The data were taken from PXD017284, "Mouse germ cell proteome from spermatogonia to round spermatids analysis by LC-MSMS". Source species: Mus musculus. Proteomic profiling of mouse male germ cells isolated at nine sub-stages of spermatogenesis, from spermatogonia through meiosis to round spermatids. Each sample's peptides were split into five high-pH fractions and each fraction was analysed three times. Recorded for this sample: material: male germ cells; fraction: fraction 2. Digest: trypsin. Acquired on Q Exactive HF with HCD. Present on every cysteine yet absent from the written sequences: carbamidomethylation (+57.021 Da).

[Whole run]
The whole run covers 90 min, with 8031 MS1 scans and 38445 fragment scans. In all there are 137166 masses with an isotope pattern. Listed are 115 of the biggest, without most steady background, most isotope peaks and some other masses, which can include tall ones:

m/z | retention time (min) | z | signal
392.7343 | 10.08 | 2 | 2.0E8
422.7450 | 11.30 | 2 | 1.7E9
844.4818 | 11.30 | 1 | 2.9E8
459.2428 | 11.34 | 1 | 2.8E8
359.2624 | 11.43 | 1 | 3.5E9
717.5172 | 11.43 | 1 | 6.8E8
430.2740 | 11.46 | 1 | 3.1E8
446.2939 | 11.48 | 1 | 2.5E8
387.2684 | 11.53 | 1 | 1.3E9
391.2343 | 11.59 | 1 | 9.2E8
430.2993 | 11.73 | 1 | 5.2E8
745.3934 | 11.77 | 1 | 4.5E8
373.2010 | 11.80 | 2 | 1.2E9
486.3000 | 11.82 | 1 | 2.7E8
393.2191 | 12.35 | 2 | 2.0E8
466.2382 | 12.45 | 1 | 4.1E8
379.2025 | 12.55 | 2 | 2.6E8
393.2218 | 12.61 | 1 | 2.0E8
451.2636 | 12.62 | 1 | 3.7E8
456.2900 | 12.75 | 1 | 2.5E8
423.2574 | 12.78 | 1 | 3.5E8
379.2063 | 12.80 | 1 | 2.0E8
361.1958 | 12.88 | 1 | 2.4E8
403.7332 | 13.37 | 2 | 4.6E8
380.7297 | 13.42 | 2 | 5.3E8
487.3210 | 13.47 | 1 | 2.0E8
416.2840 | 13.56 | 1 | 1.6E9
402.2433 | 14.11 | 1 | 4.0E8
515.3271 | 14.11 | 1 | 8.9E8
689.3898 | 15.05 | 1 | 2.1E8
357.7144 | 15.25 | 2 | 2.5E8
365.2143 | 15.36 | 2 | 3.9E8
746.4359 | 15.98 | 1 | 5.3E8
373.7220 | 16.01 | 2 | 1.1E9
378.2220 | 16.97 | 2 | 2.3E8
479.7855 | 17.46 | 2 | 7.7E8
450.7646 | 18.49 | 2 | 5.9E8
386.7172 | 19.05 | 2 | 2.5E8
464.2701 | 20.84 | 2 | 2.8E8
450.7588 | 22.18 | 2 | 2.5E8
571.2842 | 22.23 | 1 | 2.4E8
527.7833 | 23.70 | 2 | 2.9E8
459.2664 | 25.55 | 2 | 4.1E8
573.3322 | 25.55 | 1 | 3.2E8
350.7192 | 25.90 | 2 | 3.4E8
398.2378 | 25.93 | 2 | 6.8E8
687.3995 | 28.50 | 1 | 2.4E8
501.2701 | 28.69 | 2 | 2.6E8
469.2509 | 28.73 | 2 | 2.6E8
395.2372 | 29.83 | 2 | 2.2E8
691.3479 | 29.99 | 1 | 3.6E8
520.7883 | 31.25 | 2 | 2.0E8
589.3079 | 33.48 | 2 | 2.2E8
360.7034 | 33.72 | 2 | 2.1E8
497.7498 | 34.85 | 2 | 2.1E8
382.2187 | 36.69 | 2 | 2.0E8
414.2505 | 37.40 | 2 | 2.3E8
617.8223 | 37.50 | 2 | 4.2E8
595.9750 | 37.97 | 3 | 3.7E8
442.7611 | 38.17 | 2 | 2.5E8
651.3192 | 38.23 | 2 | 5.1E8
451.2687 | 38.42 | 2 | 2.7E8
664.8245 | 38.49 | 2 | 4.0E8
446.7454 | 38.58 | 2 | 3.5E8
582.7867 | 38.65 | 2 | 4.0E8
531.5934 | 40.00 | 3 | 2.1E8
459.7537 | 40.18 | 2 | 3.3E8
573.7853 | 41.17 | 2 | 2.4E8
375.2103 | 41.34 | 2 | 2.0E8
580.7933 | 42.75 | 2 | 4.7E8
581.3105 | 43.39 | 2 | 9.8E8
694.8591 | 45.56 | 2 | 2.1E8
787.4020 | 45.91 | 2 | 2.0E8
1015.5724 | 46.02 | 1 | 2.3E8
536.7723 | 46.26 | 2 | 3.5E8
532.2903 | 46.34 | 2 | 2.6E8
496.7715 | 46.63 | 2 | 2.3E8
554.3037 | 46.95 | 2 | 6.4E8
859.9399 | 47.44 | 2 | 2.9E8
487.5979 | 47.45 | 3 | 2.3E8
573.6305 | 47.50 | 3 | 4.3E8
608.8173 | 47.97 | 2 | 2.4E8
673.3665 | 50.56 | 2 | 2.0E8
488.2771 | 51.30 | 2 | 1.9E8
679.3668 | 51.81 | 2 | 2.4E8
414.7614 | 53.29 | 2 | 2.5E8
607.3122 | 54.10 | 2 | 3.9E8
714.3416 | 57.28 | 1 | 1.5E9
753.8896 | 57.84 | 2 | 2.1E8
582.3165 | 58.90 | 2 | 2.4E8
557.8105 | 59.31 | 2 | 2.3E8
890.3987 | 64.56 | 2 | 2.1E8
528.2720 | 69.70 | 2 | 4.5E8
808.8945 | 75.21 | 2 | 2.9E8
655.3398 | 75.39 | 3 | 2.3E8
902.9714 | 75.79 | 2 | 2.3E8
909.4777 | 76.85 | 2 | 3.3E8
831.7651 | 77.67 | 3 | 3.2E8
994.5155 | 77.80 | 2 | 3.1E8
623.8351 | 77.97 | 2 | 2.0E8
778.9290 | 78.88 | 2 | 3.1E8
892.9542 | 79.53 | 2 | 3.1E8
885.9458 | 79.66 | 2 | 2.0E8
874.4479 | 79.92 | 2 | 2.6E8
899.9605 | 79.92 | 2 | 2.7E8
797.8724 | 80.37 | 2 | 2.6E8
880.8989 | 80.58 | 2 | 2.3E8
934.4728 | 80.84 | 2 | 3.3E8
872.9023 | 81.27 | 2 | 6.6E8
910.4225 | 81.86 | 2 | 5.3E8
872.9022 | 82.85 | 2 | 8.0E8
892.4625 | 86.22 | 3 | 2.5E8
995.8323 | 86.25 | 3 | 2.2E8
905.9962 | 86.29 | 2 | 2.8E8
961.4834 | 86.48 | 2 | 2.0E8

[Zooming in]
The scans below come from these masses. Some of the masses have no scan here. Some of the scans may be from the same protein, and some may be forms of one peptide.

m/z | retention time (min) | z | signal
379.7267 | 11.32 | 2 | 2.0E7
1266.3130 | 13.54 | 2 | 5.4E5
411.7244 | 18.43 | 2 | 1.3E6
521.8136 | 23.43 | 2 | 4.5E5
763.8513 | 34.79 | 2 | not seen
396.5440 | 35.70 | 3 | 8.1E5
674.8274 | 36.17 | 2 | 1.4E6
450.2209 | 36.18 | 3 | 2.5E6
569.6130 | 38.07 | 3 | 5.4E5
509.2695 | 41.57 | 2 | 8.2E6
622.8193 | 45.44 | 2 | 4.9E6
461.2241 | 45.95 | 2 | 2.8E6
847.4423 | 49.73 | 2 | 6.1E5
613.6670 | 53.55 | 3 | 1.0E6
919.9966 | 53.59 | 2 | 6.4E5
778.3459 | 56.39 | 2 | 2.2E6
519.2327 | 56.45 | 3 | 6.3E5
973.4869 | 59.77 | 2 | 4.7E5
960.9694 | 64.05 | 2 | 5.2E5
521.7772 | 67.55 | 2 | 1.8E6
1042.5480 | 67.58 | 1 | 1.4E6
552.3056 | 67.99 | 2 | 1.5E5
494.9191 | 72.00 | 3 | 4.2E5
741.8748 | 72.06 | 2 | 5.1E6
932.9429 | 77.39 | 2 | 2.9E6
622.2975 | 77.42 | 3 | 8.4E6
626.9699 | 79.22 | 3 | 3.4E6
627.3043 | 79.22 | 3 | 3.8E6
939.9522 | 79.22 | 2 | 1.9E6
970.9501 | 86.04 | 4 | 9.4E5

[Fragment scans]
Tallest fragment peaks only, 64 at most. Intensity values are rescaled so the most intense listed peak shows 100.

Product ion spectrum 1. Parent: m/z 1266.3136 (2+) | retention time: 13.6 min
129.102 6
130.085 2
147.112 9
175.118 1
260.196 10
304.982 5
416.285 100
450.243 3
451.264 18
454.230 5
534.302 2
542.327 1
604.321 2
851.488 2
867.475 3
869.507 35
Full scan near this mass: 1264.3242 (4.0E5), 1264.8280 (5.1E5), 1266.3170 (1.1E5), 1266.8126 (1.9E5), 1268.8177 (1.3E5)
Proposed sequence: not identified

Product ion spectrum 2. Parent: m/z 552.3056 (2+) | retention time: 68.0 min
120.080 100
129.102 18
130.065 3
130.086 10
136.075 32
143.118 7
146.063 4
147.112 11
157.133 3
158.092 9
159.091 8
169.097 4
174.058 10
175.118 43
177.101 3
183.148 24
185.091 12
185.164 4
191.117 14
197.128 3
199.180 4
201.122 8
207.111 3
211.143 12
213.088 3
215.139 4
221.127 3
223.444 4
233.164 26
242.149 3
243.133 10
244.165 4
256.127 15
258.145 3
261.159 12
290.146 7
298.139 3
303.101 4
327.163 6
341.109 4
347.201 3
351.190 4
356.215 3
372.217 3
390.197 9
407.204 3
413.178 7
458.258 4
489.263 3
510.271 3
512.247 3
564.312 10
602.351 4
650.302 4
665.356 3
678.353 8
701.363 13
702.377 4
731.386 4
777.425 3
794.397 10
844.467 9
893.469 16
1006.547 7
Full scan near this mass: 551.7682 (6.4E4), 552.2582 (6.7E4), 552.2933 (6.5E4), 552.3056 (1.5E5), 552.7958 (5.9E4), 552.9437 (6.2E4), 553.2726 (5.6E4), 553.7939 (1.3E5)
Proposed sequence: no confident match

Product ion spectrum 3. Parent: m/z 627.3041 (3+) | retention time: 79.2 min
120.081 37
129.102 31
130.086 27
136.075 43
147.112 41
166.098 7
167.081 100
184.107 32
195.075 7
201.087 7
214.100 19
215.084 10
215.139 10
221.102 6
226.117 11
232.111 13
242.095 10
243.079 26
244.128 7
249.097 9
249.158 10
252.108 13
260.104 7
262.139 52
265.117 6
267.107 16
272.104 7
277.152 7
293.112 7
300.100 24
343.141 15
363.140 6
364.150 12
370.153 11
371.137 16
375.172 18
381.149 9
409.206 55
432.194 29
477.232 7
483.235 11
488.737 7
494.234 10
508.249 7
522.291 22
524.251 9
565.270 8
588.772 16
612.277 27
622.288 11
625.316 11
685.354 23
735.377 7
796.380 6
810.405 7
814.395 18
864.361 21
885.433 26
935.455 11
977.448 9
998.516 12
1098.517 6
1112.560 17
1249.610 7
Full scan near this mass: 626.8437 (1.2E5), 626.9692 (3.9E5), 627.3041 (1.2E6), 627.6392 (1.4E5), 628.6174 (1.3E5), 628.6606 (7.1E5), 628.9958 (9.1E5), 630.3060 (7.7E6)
Proposed sequence: QMGAIEHNLAEYLFDK isolated at M+1 (high, 99%)
Explained peaks:
120.081,imm. F
129.102,y1-H2O
130.086,y1-NH3
136.075,imm. Y
147.112,y1
201.087,internal AE
232.111,a2
242.095,b2-H2O
243.079,b2-NH3
244.128,y2-H2O
249.097,internal EH-H2O
249.158,internal YL-CO
252.108,internal HN
260.104,b2
262.139,y2
265.117,internal EY-CO
267.107,internal EH
277.152,internal YL
293.112,internal EY
300.100,b3-NH3
363.140,internal EHN-H2O
364.150,internal AEY
370.153,b4-H2O
371.137,b4-NH3
375.172,b7-H2O(2+)
381.149,internal EHN
409.206,y3
432.194,b8-H2O(2+)
477.232,internal LAEY
483.235,b5-H2O
488.737,b9-H2O(2+)
494.234,internal IEHN
522.291,y4
524.251,b10-H2O(2+)
588.772,b11-H2O(2+)
612.277,b6-H2O
625.316,y10(2+)
685.354,y5
796.380,y6-H2O
810.405,y14(2+)
814.395,y6
864.361,b8-NH3
885.433,y7
977.448,b9-NH3
998.516,y8
1112.560,y9
1249.610,y10

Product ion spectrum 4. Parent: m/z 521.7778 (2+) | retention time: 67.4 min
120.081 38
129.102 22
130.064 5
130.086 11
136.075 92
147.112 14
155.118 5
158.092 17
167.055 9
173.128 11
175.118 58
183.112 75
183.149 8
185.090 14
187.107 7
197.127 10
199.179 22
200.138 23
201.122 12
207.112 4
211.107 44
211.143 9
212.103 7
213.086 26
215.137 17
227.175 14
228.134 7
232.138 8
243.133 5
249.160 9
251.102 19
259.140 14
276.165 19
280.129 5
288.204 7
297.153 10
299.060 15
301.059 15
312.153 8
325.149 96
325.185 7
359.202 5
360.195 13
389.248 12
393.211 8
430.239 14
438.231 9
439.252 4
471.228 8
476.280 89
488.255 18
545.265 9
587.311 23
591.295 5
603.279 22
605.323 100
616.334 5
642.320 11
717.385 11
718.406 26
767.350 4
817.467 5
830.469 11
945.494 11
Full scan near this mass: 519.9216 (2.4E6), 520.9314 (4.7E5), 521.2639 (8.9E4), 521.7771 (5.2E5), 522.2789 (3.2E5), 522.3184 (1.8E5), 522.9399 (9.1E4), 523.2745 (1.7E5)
Proposed sequence: [-17.0265]-QVNLESLTR (high, 99%)
Explained peaks:
158.092,y1-NH3
173.128,internal SL-CO
175.118,y1
183.112,a2
197.127,internal LT-H2O
200.138,internal NL-CO
201.122,internal SL
211.107,b2
215.137,internal LT
228.134,internal NL
243.133,internal LE
259.140,y2-NH3
276.165,y2
297.153,a3
325.149,b3
389.248,y3
438.231,b4
476.280,y4
587.311,y5-H2O
605.323,y5
718.406,y6
Further peaks fit a co-eluting peptide: LYTLVLTDPDAPSR (3+), giving y3 359.202, y4 430.239, y5 545.265, y6 642.320

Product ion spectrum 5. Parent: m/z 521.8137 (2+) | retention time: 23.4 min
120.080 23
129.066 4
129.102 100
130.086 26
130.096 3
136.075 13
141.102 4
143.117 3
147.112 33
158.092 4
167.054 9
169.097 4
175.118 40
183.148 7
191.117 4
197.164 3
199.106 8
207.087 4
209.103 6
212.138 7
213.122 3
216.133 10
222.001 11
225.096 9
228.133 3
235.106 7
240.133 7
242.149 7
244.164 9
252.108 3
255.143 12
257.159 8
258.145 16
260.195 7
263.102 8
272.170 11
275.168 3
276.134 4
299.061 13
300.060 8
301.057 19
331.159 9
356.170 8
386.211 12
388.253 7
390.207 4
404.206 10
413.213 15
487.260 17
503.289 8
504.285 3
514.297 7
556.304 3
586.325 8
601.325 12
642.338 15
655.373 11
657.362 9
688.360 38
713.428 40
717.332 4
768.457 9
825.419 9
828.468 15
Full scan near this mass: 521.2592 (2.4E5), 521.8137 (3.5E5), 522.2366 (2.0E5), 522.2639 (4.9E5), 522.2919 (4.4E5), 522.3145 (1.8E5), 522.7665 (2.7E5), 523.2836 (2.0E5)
Proposed sequence: KGQELVLQK (medium, 65%)
Explained peaks:
129.102,y1-H2O
130.086,y1-NH3
147.112,y1
169.097,b2-NH3
244.164,y4(2+)
257.159,y2-H2O
258.145,y2-NH3
275.168,y2
388.253,y3
556.304,b5
655.373,b6
768.457,b7
Further peaks fit a co-eluting peptide: SKDPLLSQR (2+), giving y1 175.118, b2 216.133, b3 331.159, y3 390.207, y4 503.289, y6 713.428

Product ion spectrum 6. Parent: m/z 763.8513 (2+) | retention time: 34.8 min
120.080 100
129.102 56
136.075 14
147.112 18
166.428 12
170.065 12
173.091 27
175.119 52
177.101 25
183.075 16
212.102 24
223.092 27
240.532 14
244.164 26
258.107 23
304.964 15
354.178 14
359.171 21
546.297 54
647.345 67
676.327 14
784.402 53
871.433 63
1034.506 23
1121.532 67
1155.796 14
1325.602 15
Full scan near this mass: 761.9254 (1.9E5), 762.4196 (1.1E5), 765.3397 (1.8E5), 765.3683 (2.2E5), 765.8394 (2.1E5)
Proposed sequence: EAGFSYSHTGLSNR isolated at M+1 (high, 99%)
Explained peaks:
120.080,imm. F
136.075,imm. Y
173.091,a2
175.119,y1
183.075,b2-H2O
258.107,b3
359.171,y3-NH3
546.297,y5
647.345,y6
784.402,y7
871.433,y8
1034.506,y9
1121.532,y10
1325.602,y12

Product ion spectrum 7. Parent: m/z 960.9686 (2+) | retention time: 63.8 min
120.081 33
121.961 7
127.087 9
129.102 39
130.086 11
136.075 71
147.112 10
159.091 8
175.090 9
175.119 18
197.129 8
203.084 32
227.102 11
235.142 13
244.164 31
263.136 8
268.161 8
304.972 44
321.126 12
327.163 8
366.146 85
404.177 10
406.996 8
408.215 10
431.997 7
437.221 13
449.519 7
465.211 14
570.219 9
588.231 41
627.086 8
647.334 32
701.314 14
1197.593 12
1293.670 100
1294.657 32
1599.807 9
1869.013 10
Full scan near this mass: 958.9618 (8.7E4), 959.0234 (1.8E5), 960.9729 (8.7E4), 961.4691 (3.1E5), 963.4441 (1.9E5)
Proposed sequence: AMYVYPPNVESSPELPK (fairly high, 90%)
Explained peaks:
129.102,y1-H2O
130.086,y1-NH3
136.075,imm. Y
147.112,y1
175.090,a2
203.084,b2
227.102,internal PE
235.142,internal YV-CO
244.164,y2
263.136,internal YV
366.146,b3
437.221,a4
465.211,b4
647.334,y12(2+)
1293.670,y12

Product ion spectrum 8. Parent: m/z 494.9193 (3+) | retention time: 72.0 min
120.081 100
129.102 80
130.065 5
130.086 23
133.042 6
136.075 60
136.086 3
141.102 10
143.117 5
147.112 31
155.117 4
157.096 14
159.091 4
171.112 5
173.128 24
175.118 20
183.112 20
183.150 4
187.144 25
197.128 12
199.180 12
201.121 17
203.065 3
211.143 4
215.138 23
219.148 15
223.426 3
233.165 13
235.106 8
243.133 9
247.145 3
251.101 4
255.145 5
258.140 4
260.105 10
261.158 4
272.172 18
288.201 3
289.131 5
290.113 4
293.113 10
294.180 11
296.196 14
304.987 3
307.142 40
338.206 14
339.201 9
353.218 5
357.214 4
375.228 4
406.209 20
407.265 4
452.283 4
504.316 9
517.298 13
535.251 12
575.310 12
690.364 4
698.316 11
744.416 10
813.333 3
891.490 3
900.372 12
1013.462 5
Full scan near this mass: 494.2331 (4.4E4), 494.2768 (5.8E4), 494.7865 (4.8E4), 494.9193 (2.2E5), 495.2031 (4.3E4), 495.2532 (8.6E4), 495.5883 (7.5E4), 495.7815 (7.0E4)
Proposed sequence: GVVTLLSDYEVCK (high, 99%)
Explained peaks:
129.102,a2
130.086,y1-NH3
133.042,imm. C(cam)
136.075,imm. Y
147.112,y1
157.096,b2
289.131,y2-H2O
290.113,y2-NH3
307.142,y2
339.201,b4-H2O
357.214,b4
406.209,y3
452.283,b5-H2O
535.251,y4
698.316,y5
813.333,y6
900.372,y7
1013.462,y8

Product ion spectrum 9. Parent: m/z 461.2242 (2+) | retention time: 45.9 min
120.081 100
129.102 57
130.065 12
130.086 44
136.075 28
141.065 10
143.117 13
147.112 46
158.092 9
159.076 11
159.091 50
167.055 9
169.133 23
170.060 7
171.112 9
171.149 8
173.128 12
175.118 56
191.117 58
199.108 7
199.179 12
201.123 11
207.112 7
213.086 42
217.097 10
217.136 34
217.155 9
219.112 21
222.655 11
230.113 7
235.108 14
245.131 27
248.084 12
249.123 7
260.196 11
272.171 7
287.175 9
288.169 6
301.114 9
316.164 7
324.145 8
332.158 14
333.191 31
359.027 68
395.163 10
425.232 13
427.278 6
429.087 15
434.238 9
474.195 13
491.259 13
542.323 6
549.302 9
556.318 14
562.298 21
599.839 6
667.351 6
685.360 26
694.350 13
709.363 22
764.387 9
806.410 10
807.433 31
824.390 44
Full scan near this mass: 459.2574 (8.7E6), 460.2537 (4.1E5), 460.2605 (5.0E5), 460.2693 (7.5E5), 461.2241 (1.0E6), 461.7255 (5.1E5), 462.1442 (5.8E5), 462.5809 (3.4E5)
Proposed sequence: PN[+0.9840]FAGTWK (high, 99%)
Explained peaks:
120.081,imm. F
129.102,y1-H2O
130.086,y1-NH3
147.112,y1
159.091,imm. W
213.086,b2
230.113,internal AGT
316.164,y2-NH3
332.158,a3
333.191,y2
434.238,y3
491.259,y4
562.298,y5
709.363,y6
824.390,y7

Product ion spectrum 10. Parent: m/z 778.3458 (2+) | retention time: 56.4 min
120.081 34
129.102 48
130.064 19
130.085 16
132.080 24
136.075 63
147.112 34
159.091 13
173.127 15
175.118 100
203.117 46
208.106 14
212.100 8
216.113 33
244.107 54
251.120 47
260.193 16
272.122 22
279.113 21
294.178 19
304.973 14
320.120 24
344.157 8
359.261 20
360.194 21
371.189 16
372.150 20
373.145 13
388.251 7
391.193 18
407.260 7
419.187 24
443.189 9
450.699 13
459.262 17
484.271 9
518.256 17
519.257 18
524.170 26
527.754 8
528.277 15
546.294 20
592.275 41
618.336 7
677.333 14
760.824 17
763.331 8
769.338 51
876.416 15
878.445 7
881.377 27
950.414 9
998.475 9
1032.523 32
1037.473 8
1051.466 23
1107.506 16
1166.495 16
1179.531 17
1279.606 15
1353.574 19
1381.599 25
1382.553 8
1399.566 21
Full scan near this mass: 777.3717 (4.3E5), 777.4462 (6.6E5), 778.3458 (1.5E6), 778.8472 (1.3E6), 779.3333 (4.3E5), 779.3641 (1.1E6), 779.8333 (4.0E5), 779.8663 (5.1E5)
Proposed sequence: GWEEGVAQMSVGQR plus a sodium ion in place of a proton (+21.982 Da), site not determined (fairly high, 90%)
Explained peaks:
159.091,imm. W
175.118,y1
216.113,a2
244.107,b2
360.194,y3
373.145,b3
459.262,y4
524.170,b4
528.277,y5-H2O
546.294,y5
592.275,y11(2+)
677.333,y6
769.338,precursor-H2O(2+)
876.416,y8
1032.523,y10
1166.495,y11-NH3
1353.574,a13
1381.599,b13

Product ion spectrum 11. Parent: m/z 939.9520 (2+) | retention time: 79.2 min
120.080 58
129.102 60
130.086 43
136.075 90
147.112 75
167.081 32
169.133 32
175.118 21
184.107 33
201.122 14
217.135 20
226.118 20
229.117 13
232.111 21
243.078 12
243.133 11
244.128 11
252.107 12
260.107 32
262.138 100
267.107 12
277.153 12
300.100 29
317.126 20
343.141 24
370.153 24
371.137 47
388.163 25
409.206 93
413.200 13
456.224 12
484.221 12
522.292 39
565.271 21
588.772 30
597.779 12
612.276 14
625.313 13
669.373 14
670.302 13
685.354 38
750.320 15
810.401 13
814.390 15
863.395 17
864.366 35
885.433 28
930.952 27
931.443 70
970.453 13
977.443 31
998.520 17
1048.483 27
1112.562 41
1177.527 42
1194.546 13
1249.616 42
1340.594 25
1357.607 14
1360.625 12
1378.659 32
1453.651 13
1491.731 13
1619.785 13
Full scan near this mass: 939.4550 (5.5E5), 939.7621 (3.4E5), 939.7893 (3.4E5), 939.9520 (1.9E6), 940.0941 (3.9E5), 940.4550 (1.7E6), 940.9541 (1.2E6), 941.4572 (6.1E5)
Proposed sequence: QMGAIEHNLAEYLFDK (high, 99%)
Explained peaks:
120.080,imm. F
129.102,y1-H2O
130.086,y1-NH3
136.075,imm. Y
147.112,y1
232.111,a2
243.078,b2-NH3
243.133,internal IE
244.128,y2-H2O
252.107,internal HN
260.107,b2
262.138,y2
267.107,internal EH
277.153,internal YL
300.100,b3-NH3
317.126,b3
370.153,b4-H2O
371.137,b4-NH3
388.163,b4
409.206,y3
484.221,b5-NH3
522.292,y4
588.772,b11-H2O(2+)
597.779,b11(2+)
612.276,b6-H2O
625.313,y10(2+)
670.302,b12-H2O(2+)
685.354,y5
750.320,b7-NH3
810.401,y14(2+)
814.390,y6
864.366,b8-NH3
885.433,y7
930.952,precursor-H2O(2+)
931.443,precursor-NH3(2+)
977.443,b9-NH3
998.520,y8
1048.483,b10-NH3
1112.562,y9
1177.527,b11-NH3
1194.546,b11
1249.616,y10
1340.594,b12-NH3
1357.607,b12
1378.659,y11
1453.651,b13-NH3
1491.731,y12
1619.785,y14

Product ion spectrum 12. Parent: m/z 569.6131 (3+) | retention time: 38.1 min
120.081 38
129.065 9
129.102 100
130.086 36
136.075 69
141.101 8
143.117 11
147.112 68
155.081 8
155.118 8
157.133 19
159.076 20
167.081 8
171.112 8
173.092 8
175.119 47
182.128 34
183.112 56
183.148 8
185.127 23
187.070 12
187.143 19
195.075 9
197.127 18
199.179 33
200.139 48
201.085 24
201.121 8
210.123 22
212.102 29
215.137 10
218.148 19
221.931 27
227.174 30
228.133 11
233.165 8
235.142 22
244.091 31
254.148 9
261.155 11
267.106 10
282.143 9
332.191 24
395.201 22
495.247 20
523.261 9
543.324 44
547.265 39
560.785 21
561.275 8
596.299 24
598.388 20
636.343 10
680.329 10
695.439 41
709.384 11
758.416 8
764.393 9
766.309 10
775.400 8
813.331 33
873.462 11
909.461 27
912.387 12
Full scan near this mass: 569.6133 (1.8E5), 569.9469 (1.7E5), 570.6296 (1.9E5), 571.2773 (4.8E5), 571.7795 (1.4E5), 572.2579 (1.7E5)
Proposed sequence: not identified

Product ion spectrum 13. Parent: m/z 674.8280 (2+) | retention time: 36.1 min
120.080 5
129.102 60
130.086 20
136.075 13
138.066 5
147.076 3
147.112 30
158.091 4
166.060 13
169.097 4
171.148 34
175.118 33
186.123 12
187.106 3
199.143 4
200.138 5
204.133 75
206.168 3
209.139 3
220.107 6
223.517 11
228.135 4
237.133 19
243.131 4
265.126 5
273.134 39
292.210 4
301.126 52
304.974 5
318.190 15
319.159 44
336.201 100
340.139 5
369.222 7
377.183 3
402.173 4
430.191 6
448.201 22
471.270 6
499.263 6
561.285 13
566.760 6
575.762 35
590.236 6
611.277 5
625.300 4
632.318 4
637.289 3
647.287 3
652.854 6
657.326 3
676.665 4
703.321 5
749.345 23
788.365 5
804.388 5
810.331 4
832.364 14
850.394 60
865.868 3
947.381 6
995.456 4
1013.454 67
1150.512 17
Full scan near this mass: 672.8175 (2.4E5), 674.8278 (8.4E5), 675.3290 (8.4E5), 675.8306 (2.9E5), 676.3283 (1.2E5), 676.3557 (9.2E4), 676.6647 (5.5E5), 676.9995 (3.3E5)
Proposed sequence: VVHYTGMLEDGK (high, 99%)
Explained peaks:
129.102,y1-H2O
130.086,y1-NH3
136.075,imm. Y
147.112,y1
171.148,a2
186.123,y2-H2O
187.106,y2-NH3
199.143,b2
204.133,y2
209.139,internal VH-CO
237.133,internal VH
243.131,internal LE
273.134,internal HY-CO
301.126,internal HY
318.190,b3-H2O
319.159,y3
336.201,b3
402.173,internal HYT
430.191,y4-H2O
448.201,y4
471.270,a4
499.263,b4
561.285,y5
566.760,y10-H2O(2+)
575.762,y10(2+)
625.300,y11(2+)
657.326,b6
749.345,y7
788.365,b7
850.394,y8
1013.454,y9
1150.512,y10

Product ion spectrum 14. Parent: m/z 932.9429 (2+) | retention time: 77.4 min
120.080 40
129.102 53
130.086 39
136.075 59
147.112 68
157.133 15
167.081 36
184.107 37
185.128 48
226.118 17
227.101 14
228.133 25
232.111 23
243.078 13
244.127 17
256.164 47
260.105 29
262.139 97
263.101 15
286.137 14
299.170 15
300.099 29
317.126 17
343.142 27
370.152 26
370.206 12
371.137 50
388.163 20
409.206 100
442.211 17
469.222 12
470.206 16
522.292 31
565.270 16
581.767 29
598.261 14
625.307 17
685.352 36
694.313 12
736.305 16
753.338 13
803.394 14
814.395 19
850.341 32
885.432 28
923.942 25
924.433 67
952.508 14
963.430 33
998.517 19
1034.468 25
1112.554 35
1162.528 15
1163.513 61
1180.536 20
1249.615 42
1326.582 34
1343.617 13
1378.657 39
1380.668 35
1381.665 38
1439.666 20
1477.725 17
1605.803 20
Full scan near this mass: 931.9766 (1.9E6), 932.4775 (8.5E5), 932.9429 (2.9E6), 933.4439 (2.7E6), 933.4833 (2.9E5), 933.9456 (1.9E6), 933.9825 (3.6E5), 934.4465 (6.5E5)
Proposed sequence: QMGAVEHNLAEYLFDK (high, 99%)
Explained peaks:
120.080,imm. F
129.102,y1-H2O
130.086,y1-NH3
136.075,imm. Y
147.112,y1
157.133,internal LA-CO
185.128,internal LA
228.133,internal NL
232.111,a2
243.078,b2-NH3
244.127,y2-H2O
260.105,b2
262.139,y2
263.101,internal FD
299.170,internal NLA
300.099,b3-NH3
317.126,b3
370.152,b4-H2O
371.137,b4-NH3
388.163,b4
409.206,y3
469.222,b5-H2O
470.206,b5-NH3
522.292,y4
581.767,b11-H2O(2+)
598.261,b6-H2O
625.307,y10(2+)
685.352,y5
736.305,b7-NH3
753.338,b7
803.394,y14(2+)
814.395,y6
850.341,b8-NH3
885.432,y7
923.942,precursor-H2O(2+)
924.433,precursor-NH3(2+)
963.430,b9-NH3
998.517,y8
1034.468,b10-NH3
1112.554,y9
1162.528,b11-H2O
1163.513,b11-NH3
1180.536,b11
1249.615,y10
1326.582,b12-NH3
1378.657,y11
1439.666,b13-NH3
1477.725,y12

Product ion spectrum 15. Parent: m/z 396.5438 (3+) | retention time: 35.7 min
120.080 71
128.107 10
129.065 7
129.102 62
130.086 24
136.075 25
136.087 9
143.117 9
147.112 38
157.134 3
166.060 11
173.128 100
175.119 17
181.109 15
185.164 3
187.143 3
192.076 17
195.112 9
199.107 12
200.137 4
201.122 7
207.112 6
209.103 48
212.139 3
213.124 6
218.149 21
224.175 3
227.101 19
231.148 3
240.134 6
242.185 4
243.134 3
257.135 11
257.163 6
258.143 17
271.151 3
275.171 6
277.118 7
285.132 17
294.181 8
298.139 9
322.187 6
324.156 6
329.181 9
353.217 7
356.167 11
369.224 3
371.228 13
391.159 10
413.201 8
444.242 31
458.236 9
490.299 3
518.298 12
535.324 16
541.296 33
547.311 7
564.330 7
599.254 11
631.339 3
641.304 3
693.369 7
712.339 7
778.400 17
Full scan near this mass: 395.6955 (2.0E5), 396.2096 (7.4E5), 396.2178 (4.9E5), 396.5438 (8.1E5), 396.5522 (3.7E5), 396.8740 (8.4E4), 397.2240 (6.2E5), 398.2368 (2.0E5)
Proposed sequence: SLAHFENLQK isolated at M+1 (high, 99%)
Explained peaks:
120.080,imm. F
129.102,y1-H2O
130.086,y1-NH3
147.112,y1
173.128,a2
201.122,b2
258.143,y2-NH3
275.171,y2
322.187,internal LAH
356.167,internal AHF
371.228,y3-NH3
391.159,internal FEN
458.236,y7(2+)
541.296,y9-H2O(2+)
631.339,y5
778.400,y6

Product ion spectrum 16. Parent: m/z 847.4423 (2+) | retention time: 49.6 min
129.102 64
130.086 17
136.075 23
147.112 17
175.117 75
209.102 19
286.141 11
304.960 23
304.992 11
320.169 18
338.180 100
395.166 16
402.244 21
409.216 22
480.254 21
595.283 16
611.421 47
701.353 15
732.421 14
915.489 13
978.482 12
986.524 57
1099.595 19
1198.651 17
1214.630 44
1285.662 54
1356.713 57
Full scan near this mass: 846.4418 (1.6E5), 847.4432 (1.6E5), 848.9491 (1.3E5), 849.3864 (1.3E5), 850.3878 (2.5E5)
Proposed sequence: no confident match

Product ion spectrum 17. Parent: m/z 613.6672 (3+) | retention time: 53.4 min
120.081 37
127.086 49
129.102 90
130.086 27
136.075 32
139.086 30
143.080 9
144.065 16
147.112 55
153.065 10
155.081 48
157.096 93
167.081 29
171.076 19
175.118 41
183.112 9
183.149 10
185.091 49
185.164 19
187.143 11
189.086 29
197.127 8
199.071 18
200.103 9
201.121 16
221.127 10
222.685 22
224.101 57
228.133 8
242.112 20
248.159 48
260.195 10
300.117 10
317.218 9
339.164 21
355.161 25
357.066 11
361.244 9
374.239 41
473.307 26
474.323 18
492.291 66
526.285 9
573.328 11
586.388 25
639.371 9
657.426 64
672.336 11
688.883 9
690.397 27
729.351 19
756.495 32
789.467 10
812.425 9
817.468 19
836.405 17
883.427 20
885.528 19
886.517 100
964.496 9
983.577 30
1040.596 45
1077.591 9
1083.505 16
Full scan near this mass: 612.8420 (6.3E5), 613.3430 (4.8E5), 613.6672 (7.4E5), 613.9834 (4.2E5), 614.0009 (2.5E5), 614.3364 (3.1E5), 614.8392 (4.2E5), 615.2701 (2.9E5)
Proposed sequence: KENTAQGPGAEVALVGGLK (high, 99%)
Explained peaks:
129.102,y1-H2O
130.086,y1-NH3
147.112,y1
228.133,internal GGL
260.195,y2
317.218,y3
355.161,b3-NH3
374.239,y4
473.307,y5
586.388,y6
657.426,y7
672.336,b6
729.351,b7
756.495,y8
883.427,b9
885.528,y9
1083.505,b11

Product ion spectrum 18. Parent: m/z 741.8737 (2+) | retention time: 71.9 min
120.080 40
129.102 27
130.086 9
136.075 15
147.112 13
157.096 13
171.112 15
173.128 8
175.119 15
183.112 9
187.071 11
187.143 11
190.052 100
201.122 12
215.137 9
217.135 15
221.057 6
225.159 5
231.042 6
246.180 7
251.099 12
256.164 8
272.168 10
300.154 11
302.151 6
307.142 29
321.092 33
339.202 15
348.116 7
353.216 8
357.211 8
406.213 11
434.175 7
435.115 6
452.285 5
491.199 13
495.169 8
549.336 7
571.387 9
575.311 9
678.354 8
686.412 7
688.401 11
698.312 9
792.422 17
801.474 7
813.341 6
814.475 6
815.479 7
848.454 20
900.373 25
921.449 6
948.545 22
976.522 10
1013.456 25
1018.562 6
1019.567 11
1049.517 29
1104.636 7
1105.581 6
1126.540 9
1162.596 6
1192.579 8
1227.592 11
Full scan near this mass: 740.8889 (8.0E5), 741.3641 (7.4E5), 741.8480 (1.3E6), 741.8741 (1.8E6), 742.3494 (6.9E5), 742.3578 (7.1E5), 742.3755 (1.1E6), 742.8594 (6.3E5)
The same neutral mass as scan 8, at another charge and at about the same time. Recurring here: scan 8's b4, y1, y2, y3, y5, y6, y7 and y8.
Proposed sequence: GVVTLLSDYEVCK (high, 99%)
Explained peaks:
129.102,a2
130.086,y1-NH3
136.075,imm. Y
147.112,y1
157.096,b2
256.164,b3
307.142,y2
339.202,b4-H2O
357.211,b4
406.213,y3
452.285,b5-H2O
495.169,internal SDYE
698.312,y5
813.341,y6
900.373,y7
1013.456,y8
1126.540,y9
1227.592,y10

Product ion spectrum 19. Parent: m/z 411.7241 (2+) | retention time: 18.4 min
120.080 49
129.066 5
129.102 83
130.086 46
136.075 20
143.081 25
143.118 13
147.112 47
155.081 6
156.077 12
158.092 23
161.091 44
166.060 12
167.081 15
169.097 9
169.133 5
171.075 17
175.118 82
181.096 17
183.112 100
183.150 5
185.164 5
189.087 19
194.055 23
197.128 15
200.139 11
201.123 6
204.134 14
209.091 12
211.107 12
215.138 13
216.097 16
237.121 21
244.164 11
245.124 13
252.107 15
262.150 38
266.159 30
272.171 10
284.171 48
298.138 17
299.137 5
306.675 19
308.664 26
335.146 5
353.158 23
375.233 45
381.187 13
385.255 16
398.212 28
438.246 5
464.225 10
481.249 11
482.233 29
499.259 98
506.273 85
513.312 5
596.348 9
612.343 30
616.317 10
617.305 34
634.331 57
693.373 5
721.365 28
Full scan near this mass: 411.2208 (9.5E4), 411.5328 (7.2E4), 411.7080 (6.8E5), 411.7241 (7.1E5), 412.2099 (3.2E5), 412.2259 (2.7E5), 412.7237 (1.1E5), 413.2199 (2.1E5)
Proposed sequence: [-17.0265]-QVITNHK (high, 99%)
Explained peaks:
129.102,y1-H2O
130.086,y1-NH3
147.112,y1
183.112,a2
211.107,b2
266.159,y2-H2O
284.171,y2
306.675,y5(2+)
335.146,internal TNH-H2O
353.158,internal TNH
381.187,y3-NH3
398.212,y3
481.249,y4-H2O
482.233,y4-NH3
499.259,y4
612.343,y5

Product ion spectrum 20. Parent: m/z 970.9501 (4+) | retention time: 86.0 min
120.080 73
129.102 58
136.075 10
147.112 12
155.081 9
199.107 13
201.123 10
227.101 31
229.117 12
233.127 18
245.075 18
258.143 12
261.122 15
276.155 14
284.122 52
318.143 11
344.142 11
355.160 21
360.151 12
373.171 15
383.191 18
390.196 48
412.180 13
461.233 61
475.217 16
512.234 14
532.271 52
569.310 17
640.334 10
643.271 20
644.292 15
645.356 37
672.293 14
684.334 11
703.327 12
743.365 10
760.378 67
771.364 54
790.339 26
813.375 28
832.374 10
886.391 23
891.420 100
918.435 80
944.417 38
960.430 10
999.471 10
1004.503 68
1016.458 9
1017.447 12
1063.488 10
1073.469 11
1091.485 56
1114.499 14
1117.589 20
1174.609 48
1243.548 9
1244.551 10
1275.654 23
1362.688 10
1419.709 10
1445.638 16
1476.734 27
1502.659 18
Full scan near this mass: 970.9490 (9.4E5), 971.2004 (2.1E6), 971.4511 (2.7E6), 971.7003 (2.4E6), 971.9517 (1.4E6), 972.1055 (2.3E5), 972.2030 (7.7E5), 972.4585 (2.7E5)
Proposed sequence: [+42.0106]-MKPAVDEMFPEGAGPYVDLDEAGGSTGLLMDLAANEK (fairly high, 90%); or MK[+42.0106]PAVDEMFPEGAGPYVDLDEAGGSTGLLMDLAANEK (very low, 5%)
These differ only in where the modification sits.
Explained peaks (top candidate):
120.080,imm. F
129.102,y1-H2O
136.075,imm. Y
147.112,y1
155.081,internal GP
199.107,internal PE-CO
201.123,internal DL-CO
227.101,internal PE
229.117,internal DL
233.127,internal PY-CO
245.075,internal DE
258.143,y2-H2O
261.122,internal PY
276.155,y2
284.122,internal PEG
318.143,internal GPY
344.142,internal VDE
355.160,internal PEGA
373.171,y3-NH3
383.191,internal PAVD
390.196,y3
412.180,internal PEGAG
461.233,y4
475.217,internal PYVD
512.234,internal PAVDE
532.271,y5
569.310,b5
643.271,internal PAVDEM
645.356,y6
684.334,b6
703.327,internal PYVDLD
760.378,y7
813.375,b7
891.420,y8
944.417,b8
1004.503,y9
1063.488,a9
1073.469,b9-H2O
1091.485,b9
1117.589,y10
1174.609,y11
1275.654,y12
1362.688,y13
1419.709,y14
1445.638,b13
1476.734,y15
1502.659,b14

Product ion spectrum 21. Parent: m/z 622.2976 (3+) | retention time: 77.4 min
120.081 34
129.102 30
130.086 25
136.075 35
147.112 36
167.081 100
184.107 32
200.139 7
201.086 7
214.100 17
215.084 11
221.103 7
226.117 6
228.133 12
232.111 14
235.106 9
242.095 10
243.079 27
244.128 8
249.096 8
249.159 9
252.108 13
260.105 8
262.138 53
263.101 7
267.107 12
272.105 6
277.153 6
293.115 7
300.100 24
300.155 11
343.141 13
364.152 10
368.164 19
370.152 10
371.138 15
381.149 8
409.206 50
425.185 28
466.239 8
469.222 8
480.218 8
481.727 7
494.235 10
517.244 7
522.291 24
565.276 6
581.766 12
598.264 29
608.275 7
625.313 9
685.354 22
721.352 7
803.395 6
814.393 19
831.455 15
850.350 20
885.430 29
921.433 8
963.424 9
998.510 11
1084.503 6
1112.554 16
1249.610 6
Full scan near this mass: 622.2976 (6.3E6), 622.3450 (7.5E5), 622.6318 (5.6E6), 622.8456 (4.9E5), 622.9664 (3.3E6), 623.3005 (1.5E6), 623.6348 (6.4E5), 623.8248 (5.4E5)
The same neutral mass as scan 14, at another charge and at about the same time. Recurring here: scan 14's y5, y6, y7, y8, y9, y10, y10(2+) and y14(2+).
Proposed sequence: QMGAVEHNLAEYLFDK (high, 99%)
Explained peaks:
120.081,imm. F
129.102,y1-H2O
130.086,y1-NH3
136.075,imm. Y
147.112,y1
200.139,internal NL-CO
201.086,internal AE
228.133,internal NL
232.111,a2
235.106,internal FD-CO
242.095,b2-H2O
243.079,b2-NH3
244.128,y2-H2O
249.096,internal EH-H2O
249.159,internal YL-CO
252.108,internal HN
260.105,b2
262.138,y2
263.101,internal FD
267.107,internal EH
277.153,internal YL
300.100,b3-NH3
300.155,internal AVE
368.164,b7-H2O(2+)
370.152,b4-H2O
371.138,b4-NH3
381.149,internal EHN
409.206,y3
425.185,b8-H2O(2+)
469.222,b5-H2O
480.218,internal VEHN
481.727,b9-H2O(2+)
494.235,internal EHNL
517.244,b10-H2O(2+)
522.291,y4
581.766,b11-H2O(2+)
598.264,b6-H2O
625.313,y10(2+)
685.354,y5
803.395,y14(2+)
814.393,y6
850.350,b8-NH3
885.430,y7
963.424,b9-NH3
998.510,y8
1112.554,y9
1249.610,y10

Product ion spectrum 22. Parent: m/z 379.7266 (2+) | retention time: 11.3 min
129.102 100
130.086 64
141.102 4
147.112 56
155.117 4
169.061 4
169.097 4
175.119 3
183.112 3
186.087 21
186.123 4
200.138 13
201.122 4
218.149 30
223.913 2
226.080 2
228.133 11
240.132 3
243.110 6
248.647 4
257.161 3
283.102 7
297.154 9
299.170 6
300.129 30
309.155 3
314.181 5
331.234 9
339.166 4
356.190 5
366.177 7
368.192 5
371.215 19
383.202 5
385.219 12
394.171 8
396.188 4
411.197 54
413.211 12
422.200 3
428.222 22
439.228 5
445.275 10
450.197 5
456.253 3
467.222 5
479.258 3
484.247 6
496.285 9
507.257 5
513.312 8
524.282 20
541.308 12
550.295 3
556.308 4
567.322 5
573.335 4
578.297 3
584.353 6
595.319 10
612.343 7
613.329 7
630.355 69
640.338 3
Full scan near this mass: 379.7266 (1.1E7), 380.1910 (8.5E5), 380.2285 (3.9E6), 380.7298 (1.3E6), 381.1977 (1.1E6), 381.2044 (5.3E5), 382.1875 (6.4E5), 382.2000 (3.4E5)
Proposed sequence: KGQNLAK (high, 99%)
Explained peaks:
129.102,y1-H2O
130.086,y1-NH3
147.112,y1
169.097,b2-NH3
186.087,internal GQ
186.123,b2
200.138,y2-H2O
201.122,y2-NH3
218.149,y2
228.133,internal NL
243.110,internal QN
297.154,b3-NH3
299.170,internal NLA
300.129,internal GQN
314.181,b3
331.234,y3
356.190,internal QNL
371.215,precursor-NH3(2+)
411.197,b4-NH3
413.211,internal GQNL
428.222,b4
445.275,y4
513.312,a5
524.282,b5-NH3
541.308,b5
556.308,y5-NH3
573.335,y5
584.353,a6
595.319,b6-NH3
612.343,b6
613.329,y6-NH3
630.355,y6

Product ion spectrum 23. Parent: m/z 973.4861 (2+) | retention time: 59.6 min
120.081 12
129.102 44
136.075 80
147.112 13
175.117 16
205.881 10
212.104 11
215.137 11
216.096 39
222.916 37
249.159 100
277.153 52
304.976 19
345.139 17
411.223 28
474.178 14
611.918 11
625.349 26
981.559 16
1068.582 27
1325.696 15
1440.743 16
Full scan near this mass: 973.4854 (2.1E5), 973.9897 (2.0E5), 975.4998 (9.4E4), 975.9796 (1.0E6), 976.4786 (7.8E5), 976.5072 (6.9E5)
Proposed sequence: YISQEEQSTAALTLYTK (fairly high, 90%)
Explained peaks:
129.102,y1-H2O
136.075,imm. Y
147.112,y1
215.137,internal LT
216.096,internal SQ
249.159,a2
277.153,b2
345.139,internal SQE
411.223,y3
474.178,internal SQEE
625.349,y5
981.559,y9
1068.582,y10
1325.696,y12

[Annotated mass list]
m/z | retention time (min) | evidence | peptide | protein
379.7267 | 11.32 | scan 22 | KGQNLAK | Hdlbp
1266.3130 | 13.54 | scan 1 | unknown | -
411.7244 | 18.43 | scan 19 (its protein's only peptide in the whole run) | [-17.0265]-QVITNHK | Med25 (rests on one peptide)
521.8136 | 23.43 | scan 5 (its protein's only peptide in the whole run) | KGQELVLQK (uncertain) | Cep250, if the peptide is right (rests on one peptide)
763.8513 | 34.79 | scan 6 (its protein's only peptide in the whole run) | EAGFSYSHTGLSNR isolated at M+1 | Pik3ca (rests on one peptide)
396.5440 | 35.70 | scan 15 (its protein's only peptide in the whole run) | SLAHFENLQK isolated at M+1 | Ciz1 (rests on one peptide)
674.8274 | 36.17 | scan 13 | VVHYTGMLEDGK | Fkbp1a
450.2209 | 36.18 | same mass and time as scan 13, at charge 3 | VVHYTGMLEDGK | Fkbp1a
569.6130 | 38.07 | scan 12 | unknown | -
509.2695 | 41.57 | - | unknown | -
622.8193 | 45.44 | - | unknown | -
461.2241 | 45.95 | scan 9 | PN[+0.9840]FAGTWK | Crabp1
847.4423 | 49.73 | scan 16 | unknown | -
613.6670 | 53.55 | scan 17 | KENTAQGPGAEVALVGGLK | Angel2
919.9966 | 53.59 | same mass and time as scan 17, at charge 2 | KENTAQGPGAEVALVGGLK | Angel2
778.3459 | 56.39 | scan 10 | GWEEGVAQMSVGQR + a sodium ion in place of a proton (+21.982 Da) (site open) | Fkbp1a
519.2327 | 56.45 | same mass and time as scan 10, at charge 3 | GWEEGVAQMSVGQR with a sodium ion in place of a proton (+21.982 Da) (unlocalised) | Fkbp1a
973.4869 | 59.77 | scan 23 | YISQEEQSTAALTLYTK | Haus3
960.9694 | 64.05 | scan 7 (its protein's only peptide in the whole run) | AMYVYPPNVESSPELPK | Pik3ca (rests on one peptide)
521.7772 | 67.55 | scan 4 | [-17.0265]-QVNLESLTR | Predicted gene 15107 (B1B0X0)
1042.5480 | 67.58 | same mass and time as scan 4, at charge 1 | [-17.0265]-QVNLESLTR | Predicted gene 15107 (B1B0X0)
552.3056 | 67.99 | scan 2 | unknown | -
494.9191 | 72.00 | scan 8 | GVVTLLSDYEVCK | Mrto4
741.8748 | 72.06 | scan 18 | GVVTLLSDYEVCK | Mrto4
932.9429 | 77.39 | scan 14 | QMGAVEHNLAEYLFDK | Fthl17e
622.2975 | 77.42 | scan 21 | QMGAVEHNLAEYLFDK | Fthl17e
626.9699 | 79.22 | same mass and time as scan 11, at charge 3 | QMGAIEHNLAEYLFDK | a variant or close relative of Fthl17e
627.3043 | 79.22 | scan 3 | QMGAIEHNLAEYLFDK isolated at M+1 | a variant or close relative of Fthl17e
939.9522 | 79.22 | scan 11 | QMGAIEHNLAEYLFDK | a variant or close relative of Fthl17e
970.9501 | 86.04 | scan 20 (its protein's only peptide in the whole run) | [+42.0106]-MKPAVDEMFPEGAGPYVDLDEAGGSTGLLMDLAANEK (site uncertain) | Cops9 (rests on one peptide)

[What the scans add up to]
- Scans 3, 11, 14 and 21: 2 peptides of Ferritin heavy polypeptide-like 17E (Fthl17e, Q99MX2) or of its close relatives.
- Scans 6 and 7: 2 peptides of Phosphatidylinositol 4,5-bisphosphate 3-kinase catalytic subunit alpha isoform (Pik3ca, P42337). These scans cover residues 163-179 and 503-516 of its 1068 residues.
- Scans 10 and 13: 2 peptides of Peptidyl-prolyl cis-trans isomerase FKBP1A (Fkbp1a, P26883). These scans cover residues 24-35 and 59-72 of its 108 residues.